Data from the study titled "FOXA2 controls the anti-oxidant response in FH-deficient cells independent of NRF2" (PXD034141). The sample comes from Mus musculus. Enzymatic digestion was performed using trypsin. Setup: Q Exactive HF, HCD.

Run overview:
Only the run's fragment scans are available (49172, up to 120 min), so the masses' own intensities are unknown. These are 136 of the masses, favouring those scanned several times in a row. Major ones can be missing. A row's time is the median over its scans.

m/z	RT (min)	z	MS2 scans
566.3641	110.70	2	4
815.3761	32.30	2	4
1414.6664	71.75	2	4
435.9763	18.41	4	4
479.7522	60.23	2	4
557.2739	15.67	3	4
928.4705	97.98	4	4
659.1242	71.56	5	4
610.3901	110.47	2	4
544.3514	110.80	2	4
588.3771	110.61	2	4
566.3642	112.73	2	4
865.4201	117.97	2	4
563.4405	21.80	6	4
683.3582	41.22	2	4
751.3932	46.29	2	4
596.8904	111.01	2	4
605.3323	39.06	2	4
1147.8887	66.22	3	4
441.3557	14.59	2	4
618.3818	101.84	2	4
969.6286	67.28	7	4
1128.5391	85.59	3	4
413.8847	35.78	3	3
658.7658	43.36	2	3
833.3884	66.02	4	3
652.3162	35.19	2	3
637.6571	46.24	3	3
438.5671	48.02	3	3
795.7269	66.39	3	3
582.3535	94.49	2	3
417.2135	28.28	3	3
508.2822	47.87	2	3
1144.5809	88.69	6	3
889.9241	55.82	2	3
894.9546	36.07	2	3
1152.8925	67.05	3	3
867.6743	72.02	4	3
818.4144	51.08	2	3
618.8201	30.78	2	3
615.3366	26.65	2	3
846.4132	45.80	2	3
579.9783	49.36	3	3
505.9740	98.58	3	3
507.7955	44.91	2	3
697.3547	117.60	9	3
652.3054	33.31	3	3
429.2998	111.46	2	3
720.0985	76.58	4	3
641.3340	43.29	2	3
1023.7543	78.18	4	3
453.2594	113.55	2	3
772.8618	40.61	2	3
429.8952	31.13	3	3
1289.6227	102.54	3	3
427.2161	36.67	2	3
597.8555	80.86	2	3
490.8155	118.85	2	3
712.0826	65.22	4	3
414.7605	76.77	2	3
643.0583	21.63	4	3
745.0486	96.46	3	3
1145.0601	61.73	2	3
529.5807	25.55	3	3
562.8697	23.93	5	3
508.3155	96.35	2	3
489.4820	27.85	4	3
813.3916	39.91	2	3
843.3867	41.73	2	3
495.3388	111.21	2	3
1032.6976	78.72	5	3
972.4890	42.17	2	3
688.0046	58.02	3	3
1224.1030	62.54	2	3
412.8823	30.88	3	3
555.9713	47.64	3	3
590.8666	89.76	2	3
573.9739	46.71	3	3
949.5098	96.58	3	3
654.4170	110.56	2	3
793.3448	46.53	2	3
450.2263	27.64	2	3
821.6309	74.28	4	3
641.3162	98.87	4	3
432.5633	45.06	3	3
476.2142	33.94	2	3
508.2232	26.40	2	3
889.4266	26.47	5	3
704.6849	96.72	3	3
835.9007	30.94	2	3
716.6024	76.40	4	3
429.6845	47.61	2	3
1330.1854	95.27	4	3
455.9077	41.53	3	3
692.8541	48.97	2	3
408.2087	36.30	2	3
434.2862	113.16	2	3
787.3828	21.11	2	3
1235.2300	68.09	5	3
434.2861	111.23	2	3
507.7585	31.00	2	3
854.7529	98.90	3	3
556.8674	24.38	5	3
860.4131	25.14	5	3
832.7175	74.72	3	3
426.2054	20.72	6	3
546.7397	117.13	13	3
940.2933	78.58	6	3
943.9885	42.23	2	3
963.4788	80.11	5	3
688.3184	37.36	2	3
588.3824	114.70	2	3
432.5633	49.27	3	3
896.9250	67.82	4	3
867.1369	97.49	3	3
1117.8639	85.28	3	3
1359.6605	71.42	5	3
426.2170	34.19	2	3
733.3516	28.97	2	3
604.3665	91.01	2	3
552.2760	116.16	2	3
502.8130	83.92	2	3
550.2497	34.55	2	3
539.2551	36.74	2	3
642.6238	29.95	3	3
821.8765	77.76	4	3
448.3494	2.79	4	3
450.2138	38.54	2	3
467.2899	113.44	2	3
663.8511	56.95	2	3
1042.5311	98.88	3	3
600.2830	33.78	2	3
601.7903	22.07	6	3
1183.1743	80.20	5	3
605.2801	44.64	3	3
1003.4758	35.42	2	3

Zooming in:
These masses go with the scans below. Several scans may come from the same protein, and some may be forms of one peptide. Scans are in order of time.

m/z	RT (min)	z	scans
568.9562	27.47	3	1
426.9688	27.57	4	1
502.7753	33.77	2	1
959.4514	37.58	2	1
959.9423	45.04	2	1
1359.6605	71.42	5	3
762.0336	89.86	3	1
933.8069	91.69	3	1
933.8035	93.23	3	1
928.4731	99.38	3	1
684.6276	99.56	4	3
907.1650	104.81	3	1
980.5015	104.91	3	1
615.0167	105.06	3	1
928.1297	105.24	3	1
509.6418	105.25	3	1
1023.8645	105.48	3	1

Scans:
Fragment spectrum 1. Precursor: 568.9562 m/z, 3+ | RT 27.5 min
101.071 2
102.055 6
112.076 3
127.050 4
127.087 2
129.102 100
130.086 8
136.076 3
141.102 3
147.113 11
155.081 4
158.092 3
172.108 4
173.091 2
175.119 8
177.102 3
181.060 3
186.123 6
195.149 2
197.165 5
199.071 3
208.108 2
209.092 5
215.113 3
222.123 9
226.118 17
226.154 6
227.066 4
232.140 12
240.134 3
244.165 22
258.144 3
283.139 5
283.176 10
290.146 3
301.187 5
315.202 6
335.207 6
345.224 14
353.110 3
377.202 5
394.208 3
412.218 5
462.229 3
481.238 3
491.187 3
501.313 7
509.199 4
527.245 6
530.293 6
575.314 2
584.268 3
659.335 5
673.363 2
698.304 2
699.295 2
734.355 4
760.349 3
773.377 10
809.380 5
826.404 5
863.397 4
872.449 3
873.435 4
Proposed peptide: KIEEVDKEDEITEK (0.90)
Protein: Nucleolar protein 58 (Nop58, Q6DFW4)
Assignments: 147.113 -> y1, 377.202 -> y3, 734.355 -> y6, 863.397 -> y7, 129.102 -> y1-H2O, 130.086 -> y1-NH3, 258.144 -> y2-H2O, 102.055 -> immonium E

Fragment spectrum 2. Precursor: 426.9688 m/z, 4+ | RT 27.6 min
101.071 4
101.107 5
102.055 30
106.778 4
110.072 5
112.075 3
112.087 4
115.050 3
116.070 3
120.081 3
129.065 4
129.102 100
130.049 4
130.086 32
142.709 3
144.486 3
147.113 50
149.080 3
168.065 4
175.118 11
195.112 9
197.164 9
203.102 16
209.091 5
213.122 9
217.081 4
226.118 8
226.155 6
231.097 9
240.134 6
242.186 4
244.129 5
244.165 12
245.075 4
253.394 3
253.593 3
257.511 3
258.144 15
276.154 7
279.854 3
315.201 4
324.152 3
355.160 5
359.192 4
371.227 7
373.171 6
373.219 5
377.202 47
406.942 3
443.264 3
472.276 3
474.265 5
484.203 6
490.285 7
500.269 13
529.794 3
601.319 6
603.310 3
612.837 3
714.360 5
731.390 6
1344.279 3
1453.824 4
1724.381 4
Proposed peptide: KIEEVDKEDEITEK (0.99)
Protein: Nucleolar protein 58 (Nop58, Q6DFW4)
Assignments: 147.113 -> y1, 276.154 -> y2, 377.202 -> y3, 490.285 -> y4, 242.186 -> b2, 371.227 -> b3, 500.269 -> b4, 714.360 -> b6, 129.102 -> y1-H2O, 130.086 -> y1-NH3, 258.144 -> y2-H2O, 359.192 -> y3-H2O, 472.276 -> y4-H2O, 601.319 -> y5-H2O, 101.107 -> a1, 355.160 -> int DKE-H2O, 373.171 -> int DKE, 102.055 -> immonium E

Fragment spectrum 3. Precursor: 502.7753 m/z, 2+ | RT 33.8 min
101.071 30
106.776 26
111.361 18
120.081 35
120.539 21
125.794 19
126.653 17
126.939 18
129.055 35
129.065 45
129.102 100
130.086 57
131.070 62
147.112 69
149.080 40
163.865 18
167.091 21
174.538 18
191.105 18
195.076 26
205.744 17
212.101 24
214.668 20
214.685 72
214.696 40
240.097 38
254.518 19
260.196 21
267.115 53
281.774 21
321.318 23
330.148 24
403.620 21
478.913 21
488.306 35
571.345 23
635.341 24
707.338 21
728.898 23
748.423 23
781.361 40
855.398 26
Proposed peptide: QQLM[Oxidation]EVLK (0.99)
Protein: Myb-binding protein 1A (Mybbp1a, Q7TPV4)
Assignments: 147.112 -> y1, 260.196 -> y2, 488.306 -> y4, 635.341 -> y5, 748.423 -> y6, 129.102 -> y1-H2O, 130.086 -> y1-NH3, 571.345 -> y5-CH4SO, 240.097 -> b2-NH3, 101.071 -> a1

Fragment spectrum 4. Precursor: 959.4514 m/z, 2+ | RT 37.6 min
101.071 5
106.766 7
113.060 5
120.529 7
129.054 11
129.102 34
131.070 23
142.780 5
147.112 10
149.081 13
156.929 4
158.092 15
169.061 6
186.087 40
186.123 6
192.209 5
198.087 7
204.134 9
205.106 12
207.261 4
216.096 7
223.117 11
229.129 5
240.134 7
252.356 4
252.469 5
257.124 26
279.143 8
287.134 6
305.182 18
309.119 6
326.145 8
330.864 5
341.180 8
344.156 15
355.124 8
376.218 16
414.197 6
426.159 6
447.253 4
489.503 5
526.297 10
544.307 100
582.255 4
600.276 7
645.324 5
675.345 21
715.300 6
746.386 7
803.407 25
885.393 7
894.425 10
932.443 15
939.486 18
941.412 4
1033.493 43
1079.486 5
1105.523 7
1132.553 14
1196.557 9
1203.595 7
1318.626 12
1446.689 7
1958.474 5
Proposed peptide: NAASQQDAVTEGAMPAATGK (0.99)
Protein: Myb-binding protein 1A (Mybbp1a, Q7TPV4)
Assignments: 147.112 -> y1, 204.134 -> y2, 305.182 -> y3, 376.218 -> y4, 447.253 -> y5, 544.307 -> y6, 675.345 -> y7, 746.386 -> y8, 803.407 -> y9, 932.443 -> y10, 1033.493 -> y11, 1132.553 -> y12, 1203.595 -> y13, 1318.626 -> y14, 1446.689 -> y15, 186.087 -> b2, 257.124 -> b3, 344.156 -> b4, 600.276 -> b6, 715.300 -> b7, 129.102 -> y1-H2O, 186.123 -> y2-H2O, 526.297 -> y6-H2O, 169.061 -> b2-NH3, 326.145 -> b4-H2O, 582.255 -> b6-H2O, 158.092 -> a2, 229.129 -> a3, 198.087 -> int SQ-H2O, 216.096 -> int SQ, 240.134 -> int PAA, 287.134 -> int ASQ, 341.180 -> int PAAT, 414.197 -> int QDAV, 101.071 -> immonium Q

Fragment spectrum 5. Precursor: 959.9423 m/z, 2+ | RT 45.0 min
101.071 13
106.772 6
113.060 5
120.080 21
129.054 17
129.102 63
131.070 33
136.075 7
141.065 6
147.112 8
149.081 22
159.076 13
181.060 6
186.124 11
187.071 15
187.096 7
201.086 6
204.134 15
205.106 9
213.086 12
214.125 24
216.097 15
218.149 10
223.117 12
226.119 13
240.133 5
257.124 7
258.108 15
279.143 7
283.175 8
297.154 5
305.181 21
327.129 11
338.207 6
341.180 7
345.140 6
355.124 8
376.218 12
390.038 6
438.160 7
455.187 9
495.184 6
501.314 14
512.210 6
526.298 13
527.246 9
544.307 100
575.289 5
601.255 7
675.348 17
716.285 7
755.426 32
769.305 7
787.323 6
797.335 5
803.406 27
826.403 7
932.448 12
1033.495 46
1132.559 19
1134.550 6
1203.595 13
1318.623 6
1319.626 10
Relative to scan 4, the neutral mass is about 0.98 Da heavier. Recurring here: that scan's y6, y7, y9, y10, y11, y12, y13 and y14. Shifted by that mass: scan 4's b2 to 187.071, b3 to 258.108, b4 to 345.140, b6 to 601.255, b7 to 716.285.
Proposed peptide: N[Deamidated]AASQQDAVTEGAMPAATGK (0.99)
Protein: Myb-binding protein 1A (Mybbp1a, Q7TPV4)
Assignments: 147.112 -> y1, 204.134 -> y2, 305.181 -> y3, 376.218 -> y4, 544.307 -> y6, 675.348 -> y7, 803.406 -> y9, 932.448 -> y10, 1033.495 -> y11, 1132.559 -> y12, 1203.595 -> y13, 1318.623 -> y14, 187.071 -> b2, 258.108 -> b3, 345.140 -> b4, 601.255 -> b6, 716.285 -> b7, 787.323 -> b8, 129.102 -> y1-H2O, 186.124 -> y2-H2O, 526.298 -> y6-H2O, 327.129 -> b4-H2O, 455.187 -> b5-H2O, 769.305 -> b8-H2O, 159.076 -> a2, 216.097 -> int SQ, 240.133 -> int PAA, 257.124 -> int QQ, 341.180 -> int PAAT, 101.071 -> immonium Q, 1319.626 -> y14 isotope

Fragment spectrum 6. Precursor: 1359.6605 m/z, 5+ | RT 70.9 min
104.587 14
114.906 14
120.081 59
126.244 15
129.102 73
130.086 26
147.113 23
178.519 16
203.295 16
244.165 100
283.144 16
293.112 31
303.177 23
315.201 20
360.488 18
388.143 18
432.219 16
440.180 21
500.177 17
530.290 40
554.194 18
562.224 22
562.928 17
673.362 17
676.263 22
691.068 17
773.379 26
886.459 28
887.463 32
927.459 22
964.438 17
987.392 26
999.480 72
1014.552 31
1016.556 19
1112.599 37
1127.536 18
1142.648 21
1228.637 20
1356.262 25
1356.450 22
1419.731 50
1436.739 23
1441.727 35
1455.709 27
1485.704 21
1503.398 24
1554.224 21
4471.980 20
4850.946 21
Proposed peptide: no reliable match

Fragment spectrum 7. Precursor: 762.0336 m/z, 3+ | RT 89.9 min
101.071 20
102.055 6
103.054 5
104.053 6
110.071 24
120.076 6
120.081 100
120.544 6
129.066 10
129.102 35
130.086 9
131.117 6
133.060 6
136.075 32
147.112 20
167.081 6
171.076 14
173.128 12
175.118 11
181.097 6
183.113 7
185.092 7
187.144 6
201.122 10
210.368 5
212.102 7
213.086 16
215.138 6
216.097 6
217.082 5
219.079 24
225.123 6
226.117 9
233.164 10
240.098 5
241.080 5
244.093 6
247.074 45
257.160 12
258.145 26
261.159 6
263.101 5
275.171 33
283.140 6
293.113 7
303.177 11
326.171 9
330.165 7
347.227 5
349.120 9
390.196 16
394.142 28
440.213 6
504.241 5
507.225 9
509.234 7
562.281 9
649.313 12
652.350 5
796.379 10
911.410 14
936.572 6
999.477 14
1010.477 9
Proposed peptide: DMFLQPDLNSLVDFSTAN[Deamidated]QK (0.99)
Protein: Myb-binding protein 1A (Mybbp1a, Q7TPV4)
Assignments: 147.112 -> y1, 275.171 -> y2, 390.196 -> y3, 562.281 -> y5, 649.313 -> y6, 796.379 -> y7, 911.410 -> y8, 1010.477 -> y9, 247.074 -> b2, 394.142 -> b3, 507.225 -> b4, 129.102 -> y1-H2O, 130.086 -> y1-NH3, 257.160 -> y2-H2O, 258.145 -> y2-NH3, 219.079 -> a2, 173.128 -> int SL-CO, 183.113 -> int SL-H2O, 185.092 -> int PD-CO, 201.122 -> int SL, 213.086 -> int PD, 216.097 -> int N[Deamidated]Q-CO, 226.117 -> int QP, 233.164 -> int FL-CO, 244.093 -> int N[Deamidated]Q, 261.159 -> int FL, 263.101 -> int DF, 326.171 -> int PDL, 440.213 -> int PDLN, 101.071 -> immonium Q, 104.053 -> immonium M, 120.081 -> immonium F

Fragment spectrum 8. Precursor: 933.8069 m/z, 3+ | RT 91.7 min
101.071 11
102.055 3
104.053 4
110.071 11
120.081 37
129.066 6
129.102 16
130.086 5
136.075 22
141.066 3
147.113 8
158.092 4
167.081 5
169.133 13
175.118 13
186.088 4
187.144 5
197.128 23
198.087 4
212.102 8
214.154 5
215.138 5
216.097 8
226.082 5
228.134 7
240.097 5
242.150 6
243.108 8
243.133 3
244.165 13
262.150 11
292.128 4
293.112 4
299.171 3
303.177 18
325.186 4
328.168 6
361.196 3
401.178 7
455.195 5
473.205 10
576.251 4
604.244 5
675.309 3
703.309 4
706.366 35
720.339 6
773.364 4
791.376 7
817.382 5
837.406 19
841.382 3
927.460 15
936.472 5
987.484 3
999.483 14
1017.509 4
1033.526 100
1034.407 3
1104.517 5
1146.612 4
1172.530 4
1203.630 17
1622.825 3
Proposed peptide: QLTM[Oxidation]MVAFTTITNQGLPVMPTFWR (0.85); none of these (0.15)
Protein: Myb-binding protein 1A (Mybbp1a, Q7TPV4)
Assignments: 175.118 -> y1, 361.196 -> y2, 706.366 -> y5, 837.406 -> y6, 936.472 -> y7, 1033.526 -> y8, 1146.612 -> y9, 1203.630 -> y10, 242.150 -> b2, 720.339 -> b6, 791.376 -> b7, 158.092 -> y1-NH3, 325.186 -> b3-H2O, 473.205 -> b4-NH3, 604.244 -> b5-NH3, 703.309 -> b6-NH3, 773.364 -> b7-H2O, 101.071 -> a1, 214.154 -> a2, 169.133 -> int PV-CO, 186.088 -> int QG, 187.144 -> int LT-CO, 197.128 -> int PV, 198.087 -> int TN-H2O, 215.138 -> int LT, 216.097 -> int TN, 243.108 -> int NQ, 299.171 -> int QGL, 328.168 -> int PVM, 401.178 -> int TNQG, 104.053 -> immonium M, 120.081 -> immonium F

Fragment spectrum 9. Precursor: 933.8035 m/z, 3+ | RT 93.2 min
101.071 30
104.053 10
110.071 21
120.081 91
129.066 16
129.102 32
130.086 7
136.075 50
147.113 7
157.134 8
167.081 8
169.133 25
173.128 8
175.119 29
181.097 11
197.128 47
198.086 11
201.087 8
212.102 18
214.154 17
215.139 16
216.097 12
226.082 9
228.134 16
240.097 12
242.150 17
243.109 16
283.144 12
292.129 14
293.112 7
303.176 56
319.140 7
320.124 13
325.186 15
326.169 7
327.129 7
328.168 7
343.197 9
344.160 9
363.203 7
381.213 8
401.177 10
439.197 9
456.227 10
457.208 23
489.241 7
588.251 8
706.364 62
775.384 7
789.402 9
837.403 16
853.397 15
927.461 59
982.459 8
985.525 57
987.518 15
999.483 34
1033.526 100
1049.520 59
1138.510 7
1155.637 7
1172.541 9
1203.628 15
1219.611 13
The same precursor as scan 8, but 2 min later. A modification may sit on another residue here, which would move the fragments between the two sites. Recurring here: scan 8's b2, y1 and y5.
Proposed peptide: QLTMMVAFTTITNQGLPVM[Oxidation]PTFWR (0.90)
Protein: Myb-binding protein 1A (Mybbp1a, Q7TPV4)
Assignments: 175.119 -> y1, 706.364 -> y5, 853.397 -> y6, 1049.520 -> y8, 242.150 -> b2, 343.197 -> b3, 775.384 -> b7, 789.402 -> y6-CH4SO, 985.525 -> y8-CH4SO, 325.186 -> b3-H2O, 326.169 -> b3-NH3, 456.227 -> b4-H2O, 457.208 -> b4-NH3, 588.251 -> b5-NH3, 101.071 -> a1, 214.154 -> a2, 344.160 -> int PVM[Oxidation], 401.177 -> int TNQG, 104.053 -> immonium M, 120.081 -> immonium F

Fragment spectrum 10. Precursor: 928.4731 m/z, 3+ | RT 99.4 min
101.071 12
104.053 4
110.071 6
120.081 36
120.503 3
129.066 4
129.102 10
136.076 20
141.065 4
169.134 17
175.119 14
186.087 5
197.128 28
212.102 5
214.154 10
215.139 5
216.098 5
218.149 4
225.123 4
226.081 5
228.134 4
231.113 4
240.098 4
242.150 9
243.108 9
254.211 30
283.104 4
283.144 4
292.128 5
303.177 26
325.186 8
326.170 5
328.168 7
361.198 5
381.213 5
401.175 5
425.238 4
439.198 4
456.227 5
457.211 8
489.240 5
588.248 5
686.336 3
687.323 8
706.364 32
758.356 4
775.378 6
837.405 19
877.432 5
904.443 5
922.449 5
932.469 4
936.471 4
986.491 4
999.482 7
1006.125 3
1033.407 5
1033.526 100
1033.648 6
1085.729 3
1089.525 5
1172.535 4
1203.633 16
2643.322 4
Relative to scan 9, this peptide measures about 15.99 Da lighter. Recurring here: scan 9's b2, b7, y1 and y5. Shifted by that mass: scan 9's y6 to 837.405, y8 to 1033.526.
Proposed peptide: QLTMMVAFTTITNQGLPVMPTFWR (0.90)
Protein: Myb-binding protein 1A (Mybbp1a, Q7TPV4)
Assignments: 175.119 -> y1, 361.198 -> y2, 706.364 -> y5, 837.405 -> y6, 936.471 -> y7, 1033.526 -> y8, 1203.633 -> y10, 242.150 -> b2, 775.378 -> b7, 922.449 -> b8, 225.123 -> b2-NH3, 325.186 -> b3-H2O, 326.170 -> b3-NH3, 456.227 -> b4-H2O, 457.211 -> b4-NH3, 588.248 -> b5-NH3, 686.336 -> b6-H2O, 687.323 -> b6-NH3, 758.356 -> b7-NH3, 904.443 -> b8-H2O, 101.071 -> a1, 214.154 -> a2, 169.134 -> int PV-CO, 186.087 -> int QG, 197.128 -> int PV, 215.139 -> int LT, 216.098 -> int TN, 243.108 -> int NQ, 328.168 -> int PVM, 401.175 -> int TNQG, 104.053 -> immonium M, 120.081 -> immonium F

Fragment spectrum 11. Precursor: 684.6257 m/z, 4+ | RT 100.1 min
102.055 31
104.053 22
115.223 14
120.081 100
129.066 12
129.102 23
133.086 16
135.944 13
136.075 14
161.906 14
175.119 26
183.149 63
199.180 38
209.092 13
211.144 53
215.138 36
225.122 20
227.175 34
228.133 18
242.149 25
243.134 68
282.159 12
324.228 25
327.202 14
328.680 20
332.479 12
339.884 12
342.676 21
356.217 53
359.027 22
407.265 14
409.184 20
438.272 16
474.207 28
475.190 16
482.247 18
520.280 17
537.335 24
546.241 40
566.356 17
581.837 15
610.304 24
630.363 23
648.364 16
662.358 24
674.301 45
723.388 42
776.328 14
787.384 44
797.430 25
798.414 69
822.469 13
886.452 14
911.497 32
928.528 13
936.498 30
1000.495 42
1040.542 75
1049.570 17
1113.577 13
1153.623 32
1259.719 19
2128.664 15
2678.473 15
Proposed peptide: QPEHPLILELLEPLLNVIQHSM[Oxidation]R (0.90)
Protein: Myb-binding protein 1A (Mybbp1a, Q7TPV4)
Assignments: 175.119 -> y1, 409.184 -> y3, 546.241 -> y4, 674.301 -> y5, 787.384 -> y6, 886.452 -> y7, 1000.495 -> y8, 1113.577 -> y9, 662.358 -> y11(2+), 928.528 -> b8, 482.247 -> y4-CH4SO, 610.304 -> y5-CH4SO, 723.388 -> y6-CH4SO, 936.498 -> y8-CH4SO, 1259.719 -> y11-CH4SO, 630.363 -> y11-CH4SO(2+), 209.092 -> b2-NH3, 474.207 -> b4-H2O, 475.190 -> b4-NH3, 342.676 -> b6-H2O(2+), 797.430 -> b7-H2O, 798.414 -> b7-NH3, 911.497 -> b8-NH3, 1040.542 -> b9-NH3, 520.280 -> b9-H2O(2+), 1153.623 -> b10-NH3, 324.228 -> int PLI, 327.202 -> int LNV, 356.217 -> int ILE, 438.272 -> int PLLN, 537.335 -> int PLLNV, 566.356 -> int PLILE, 102.055 -> immonium E, 104.053 -> immonium M

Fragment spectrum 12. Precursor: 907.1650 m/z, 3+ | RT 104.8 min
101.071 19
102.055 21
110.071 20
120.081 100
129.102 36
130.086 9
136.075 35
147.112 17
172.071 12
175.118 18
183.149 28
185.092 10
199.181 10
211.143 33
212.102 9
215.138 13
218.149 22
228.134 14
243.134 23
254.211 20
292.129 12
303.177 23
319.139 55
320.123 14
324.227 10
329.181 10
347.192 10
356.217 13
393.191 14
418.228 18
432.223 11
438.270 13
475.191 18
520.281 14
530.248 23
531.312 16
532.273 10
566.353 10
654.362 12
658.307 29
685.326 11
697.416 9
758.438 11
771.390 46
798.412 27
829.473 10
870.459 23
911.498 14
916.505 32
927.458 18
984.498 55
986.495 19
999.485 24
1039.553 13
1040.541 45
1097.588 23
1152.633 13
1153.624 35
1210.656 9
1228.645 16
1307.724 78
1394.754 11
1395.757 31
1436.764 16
Against scan 11, the neutral mass is about 16.00 Da lighter. Recurring here: scan 11's y1. Shifted by that mass: scan 11's y3 to 393.191, y4 to 530.248, y5 to 658.307, y6 to 771.390, y7 to 870.459.
Proposed peptide: QPEHPLILELLEPLLNVIQHSMR (0.99)
Protein: Myb-binding protein 1A (Mybbp1a, Q7TPV4)
Assignments: 175.118 -> y1, 393.191 -> y3, 530.248 -> y4, 658.307 -> y5, 771.390 -> y6, 870.459 -> y7, 984.498 -> y8, 1097.588 -> y9, 1307.724 -> y11, 654.362 -> y11(2+), 1436.764 -> y12, 475.191 -> b4-NH3, 685.326 -> b6-NH3, 798.412 -> b7-NH3, 911.498 -> b8-NH3, 1039.553 -> b9-H2O, 1040.541 -> b9-NH3, 520.281 -> b9-H2O(2+), 1152.633 -> b10-H2O, 1153.624 -> b10-NH3, 1394.754 -> b12-H2O, 1395.757 -> b12-NH3, 101.071 -> a1, 183.149 -> int PL-CO, 211.143 -> int PL, 215.138 -> int LE-CO, 228.134 -> int LN, 243.134 -> int LE, 324.227 -> int PLI, 356.217 -> int ILE, 438.270 -> int PLLN, 566.353 -> int PLILE, 102.055 -> immonium E, 110.071 -> immonium H

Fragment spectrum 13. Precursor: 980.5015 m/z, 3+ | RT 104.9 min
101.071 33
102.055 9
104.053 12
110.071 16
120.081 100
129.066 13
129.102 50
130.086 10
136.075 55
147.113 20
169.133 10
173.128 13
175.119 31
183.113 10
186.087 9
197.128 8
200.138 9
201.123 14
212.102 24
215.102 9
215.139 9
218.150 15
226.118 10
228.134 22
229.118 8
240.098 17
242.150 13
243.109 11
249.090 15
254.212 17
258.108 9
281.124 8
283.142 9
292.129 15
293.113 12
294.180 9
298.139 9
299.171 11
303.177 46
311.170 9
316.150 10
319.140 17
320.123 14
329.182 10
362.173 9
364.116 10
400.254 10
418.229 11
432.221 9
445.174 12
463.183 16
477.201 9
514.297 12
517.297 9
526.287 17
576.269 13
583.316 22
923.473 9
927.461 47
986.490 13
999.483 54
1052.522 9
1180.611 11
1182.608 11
Proposed peptide: VDTM[Oxidation]IVQAISLLDDLDKELNNYIMR with an M+1 precursor (0.75); VDTM[Oxidation]IVQ[Deamidated]AISLLDDLDKELNNYIMR (0.15)
Protein: Nucleolar protein 58 (Nop58, Q6DFW4)
Assignments for the leading candidate: 175.119 -> y1, 923.473 -> y7, 1052.522 -> y8, 1180.611 -> y9, 215.102 -> b2, 316.150 -> b3, 463.183 -> b4, 576.269 -> b5, 283.142 -> y4-NH3(2+), 298.139 -> b3-H2O, 445.174 -> b4-H2O, 101.071 -> immonium Q, 102.055 -> immonium E, 104.053 -> immonium M, 136.075 -> immonium Y

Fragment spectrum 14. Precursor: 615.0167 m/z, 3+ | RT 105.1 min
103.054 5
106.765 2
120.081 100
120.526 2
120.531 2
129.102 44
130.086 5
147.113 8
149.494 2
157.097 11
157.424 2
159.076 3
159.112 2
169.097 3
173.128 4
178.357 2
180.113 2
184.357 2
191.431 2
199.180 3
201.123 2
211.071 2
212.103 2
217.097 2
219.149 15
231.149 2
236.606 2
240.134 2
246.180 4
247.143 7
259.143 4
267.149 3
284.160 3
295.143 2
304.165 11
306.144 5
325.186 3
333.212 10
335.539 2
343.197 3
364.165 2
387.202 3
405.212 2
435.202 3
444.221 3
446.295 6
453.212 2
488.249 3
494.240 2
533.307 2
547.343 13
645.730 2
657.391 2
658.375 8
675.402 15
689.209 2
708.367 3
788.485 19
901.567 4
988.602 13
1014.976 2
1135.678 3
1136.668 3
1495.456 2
Proposed peptide: GVFVSAFFSLLQTLSVK (0.99)
Protein: Myb-binding protein 1A (Mybbp1a, Q7TPV4)
Assignments: 147.113 -> y1, 246.180 -> y2, 333.212 -> y3, 446.295 -> y4, 547.343 -> y5, 675.402 -> y6, 788.485 -> y7, 901.567 -> y8, 988.602 -> y9, 1135.678 -> y10, 157.097 -> b2, 304.165 -> b3, 708.367 -> b7, 130.086 -> y1-NH3, 657.391 -> y6-H2O, 658.375 -> y6-NH3, 129.102 -> a2, 159.076 -> int SA, 173.128 -> int SL-CO, 201.123 -> int SL, 219.149 -> int VF-CO, 247.143 -> int VF, 267.149 -> int FF-CO, 295.143 -> int FF, 306.144 -> int SAF, 325.186 -> int LQT-H2O, 343.197 -> int LQT, 405.212 -> int FVSA, 453.212 -> int SAFF, 120.081 -> immonium F

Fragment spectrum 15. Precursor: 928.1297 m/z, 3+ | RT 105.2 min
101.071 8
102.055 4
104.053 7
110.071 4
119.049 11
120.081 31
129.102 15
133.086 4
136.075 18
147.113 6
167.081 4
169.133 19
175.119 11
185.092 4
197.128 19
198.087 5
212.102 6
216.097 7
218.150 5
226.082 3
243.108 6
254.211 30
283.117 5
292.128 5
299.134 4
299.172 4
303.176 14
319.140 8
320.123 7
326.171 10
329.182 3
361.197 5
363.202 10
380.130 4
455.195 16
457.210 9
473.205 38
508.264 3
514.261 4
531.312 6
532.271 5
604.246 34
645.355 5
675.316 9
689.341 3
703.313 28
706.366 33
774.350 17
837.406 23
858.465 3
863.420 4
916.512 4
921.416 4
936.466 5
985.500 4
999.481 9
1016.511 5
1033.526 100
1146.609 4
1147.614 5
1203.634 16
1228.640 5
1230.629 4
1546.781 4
Against scan 9, the neutral mass is about 17.02 Da lighter. Recurring here: that scan's y1 and y5. Moved by the same mass: that scan's b3 to 326.171.
Proposed peptide: [Gln->pyro-Glu]-QLTM[Oxidation]MVAFTTITNQGLPVMPTFWR (0.95)
Protein: Myb-binding protein 1A (Mybbp1a, Q7TPV4)
Assignments: 175.119 -> y1, 361.197 -> y2, 508.264 -> y3, 706.366 -> y5, 837.406 -> y6, 936.466 -> y7, 1033.526 -> y8, 1146.609 -> y9, 1203.634 -> y10, 1546.781 -> y13, 326.171 -> b3, 473.205 -> b4, 604.246 -> b5, 703.313 -> b6, 774.350 -> b7, 921.416 -> b8, 689.341 -> y5-NH3, 455.195 -> b4-H2O, 197.128 -> a2, 675.316 -> a6, 198.087 -> int TN-H2O, 216.097 -> int TN, 243.108 -> int NQ, 299.172 -> int QGL, 329.182 -> int ITN, 380.130 -> int TM[Oxidation]M, 101.071 -> immonium Q, 104.053 -> immonium M, 120.081 -> immonium F, 1147.614 -> y9 isotope

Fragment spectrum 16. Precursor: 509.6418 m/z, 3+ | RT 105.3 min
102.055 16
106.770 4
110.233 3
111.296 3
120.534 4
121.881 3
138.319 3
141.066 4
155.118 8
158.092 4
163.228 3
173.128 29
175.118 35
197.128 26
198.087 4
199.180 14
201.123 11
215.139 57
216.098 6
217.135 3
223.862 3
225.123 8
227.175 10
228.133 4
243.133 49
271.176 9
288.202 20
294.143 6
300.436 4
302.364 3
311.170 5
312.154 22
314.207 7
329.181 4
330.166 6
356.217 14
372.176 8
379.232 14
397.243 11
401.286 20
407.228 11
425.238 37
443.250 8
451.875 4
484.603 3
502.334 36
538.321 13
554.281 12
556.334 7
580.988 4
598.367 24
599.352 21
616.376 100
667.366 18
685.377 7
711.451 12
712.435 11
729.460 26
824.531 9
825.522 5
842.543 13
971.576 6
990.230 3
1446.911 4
Proposed peptide: ELSILELLNTLLR (0.99)
Protein: Myb-binding protein 1A (Mybbp1a, Q7TPV4)
Assignments: 175.118 -> y1, 288.202 -> y2, 401.286 -> y3, 502.334 -> y4, 616.376 -> y5, 729.460 -> y6, 842.543 -> y7, 243.133 -> b2, 330.166 -> b3, 443.250 -> b4, 556.334 -> b5, 685.377 -> b6, 158.092 -> y1-NH3, 271.176 -> y2-NH3, 598.367 -> y5-H2O, 599.352 -> y5-NH3, 711.451 -> y6-H2O, 712.435 -> y6-NH3, 824.531 -> y7-H2O, 825.522 -> y7-NH3, 225.123 -> b2-H2O, 312.154 -> b3-H2O, 425.238 -> b4-H2O, 538.321 -> b5-H2O, 667.366 -> b6-H2O, 102.055 -> a1, 215.139 -> a2, 173.128 -> int LS-CO, 198.087 -> int NT-H2O, 199.180 -> int IL-CO, 201.123 -> int LS, 216.098 -> int NT, 227.175 -> int IL, 228.133 -> int LN, 311.170 -> int LNT-H2O, 314.207 -> int LSI, 329.181 -> int LNT, 356.217 -> int ILE

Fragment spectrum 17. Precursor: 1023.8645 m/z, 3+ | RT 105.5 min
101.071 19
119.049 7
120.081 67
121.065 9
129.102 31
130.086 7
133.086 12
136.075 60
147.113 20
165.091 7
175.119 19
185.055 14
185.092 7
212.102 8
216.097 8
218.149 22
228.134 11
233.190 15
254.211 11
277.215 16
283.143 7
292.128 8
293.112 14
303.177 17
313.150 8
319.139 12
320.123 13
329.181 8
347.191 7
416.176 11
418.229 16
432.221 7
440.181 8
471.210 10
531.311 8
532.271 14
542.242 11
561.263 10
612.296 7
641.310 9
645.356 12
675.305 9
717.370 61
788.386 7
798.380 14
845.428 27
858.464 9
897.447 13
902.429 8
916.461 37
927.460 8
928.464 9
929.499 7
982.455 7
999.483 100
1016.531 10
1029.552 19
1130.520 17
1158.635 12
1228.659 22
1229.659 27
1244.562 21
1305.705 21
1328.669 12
Proposed peptide: ASQEPVWVEVM[Oxidation]VEILLSLLAQPSNLMR with an M+1 precursor (0.90)
Protein: Myb-binding protein 1A (Mybbp1a, Q7TPV4)
Assignments: 175.119 -> y1, 717.370 -> y6, 845.428 -> y7, 916.461 -> y8, 1029.552 -> y9, 1229.659 -> y11, 416.176 -> b4, 612.296 -> b6, 798.380 -> b7, 897.447 -> b8, 313.150 -> int QPS, 101.071 -> immonium Q

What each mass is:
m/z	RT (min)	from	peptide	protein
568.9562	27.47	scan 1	KIEEVDKEDEITEK	Nop58
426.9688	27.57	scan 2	KIEEVDKEDEITEK	Nop58
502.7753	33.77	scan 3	QQLM[Oxidation]EVLK	Mybbp1a
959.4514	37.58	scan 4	NAASQQDAVTEGAMPAATGK	Mybbp1a
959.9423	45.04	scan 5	N[Deamidated]AASQQDAVTEGAMPAATGK	Mybbp1a
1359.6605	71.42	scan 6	unlabelled	-
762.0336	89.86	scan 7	DMFLQPDLNSLVDFSTAN[Deamidated]QK	Mybbp1a
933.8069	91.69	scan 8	QLTM[Oxidation]MVAFTTITNQGLPVMPTFWR	Mybbp1a
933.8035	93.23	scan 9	QLTMMVAFTTITNQGLPVM[Oxidation]PTFWR	Mybbp1a
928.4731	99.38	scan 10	QLTMMVAFTTITNQGLPVMPTFWR	Mybbp1a
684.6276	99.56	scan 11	QPEHPLILELLEPLLNVIQHSM[Oxidation]R	Mybbp1a
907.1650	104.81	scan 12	QPEHPLILELLEPLLNVIQHSMR	Mybbp1a
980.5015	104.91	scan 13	VDTM[Oxidation]IVQAISLLDDLDKELNNYIMR with an M+1 precursor (uncertain)	Nop58
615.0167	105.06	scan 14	GVFVSAFFSLLQTLSVK	Mybbp1a
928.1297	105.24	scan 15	[Gln->pyro-Glu]-QLTM[Oxidation]MVAFTTITNQGLPVMPTFWR	Mybbp1a
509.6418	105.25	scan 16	ELSILELLNTLLR	Mybbp1a
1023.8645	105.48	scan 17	ASQEPVWVEVM[Oxidation]VEILLSLLAQPSNLMR with an M+1 precursor	Mybbp1a

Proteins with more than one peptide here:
- Scans 1, 2 and 13: 2 peptides of Nucleolar protein 58 (Nop58, Q6DFW4). These scans cover residues 158-182 and 444-457 of its 536 residues.
- Scans 3, 4, 5, 7, 8, 9, 10, 11, 12, 14, 15, 16 and 17: 8 peptides of Myb-binding protein 1A (Mybbp1a, Q7TPV4). These scans cover residues 368-391, 410-429, 509-525, 639-665, 757-764, 838-860, 1079-1091 and 1195-1214 of its 1344 residues.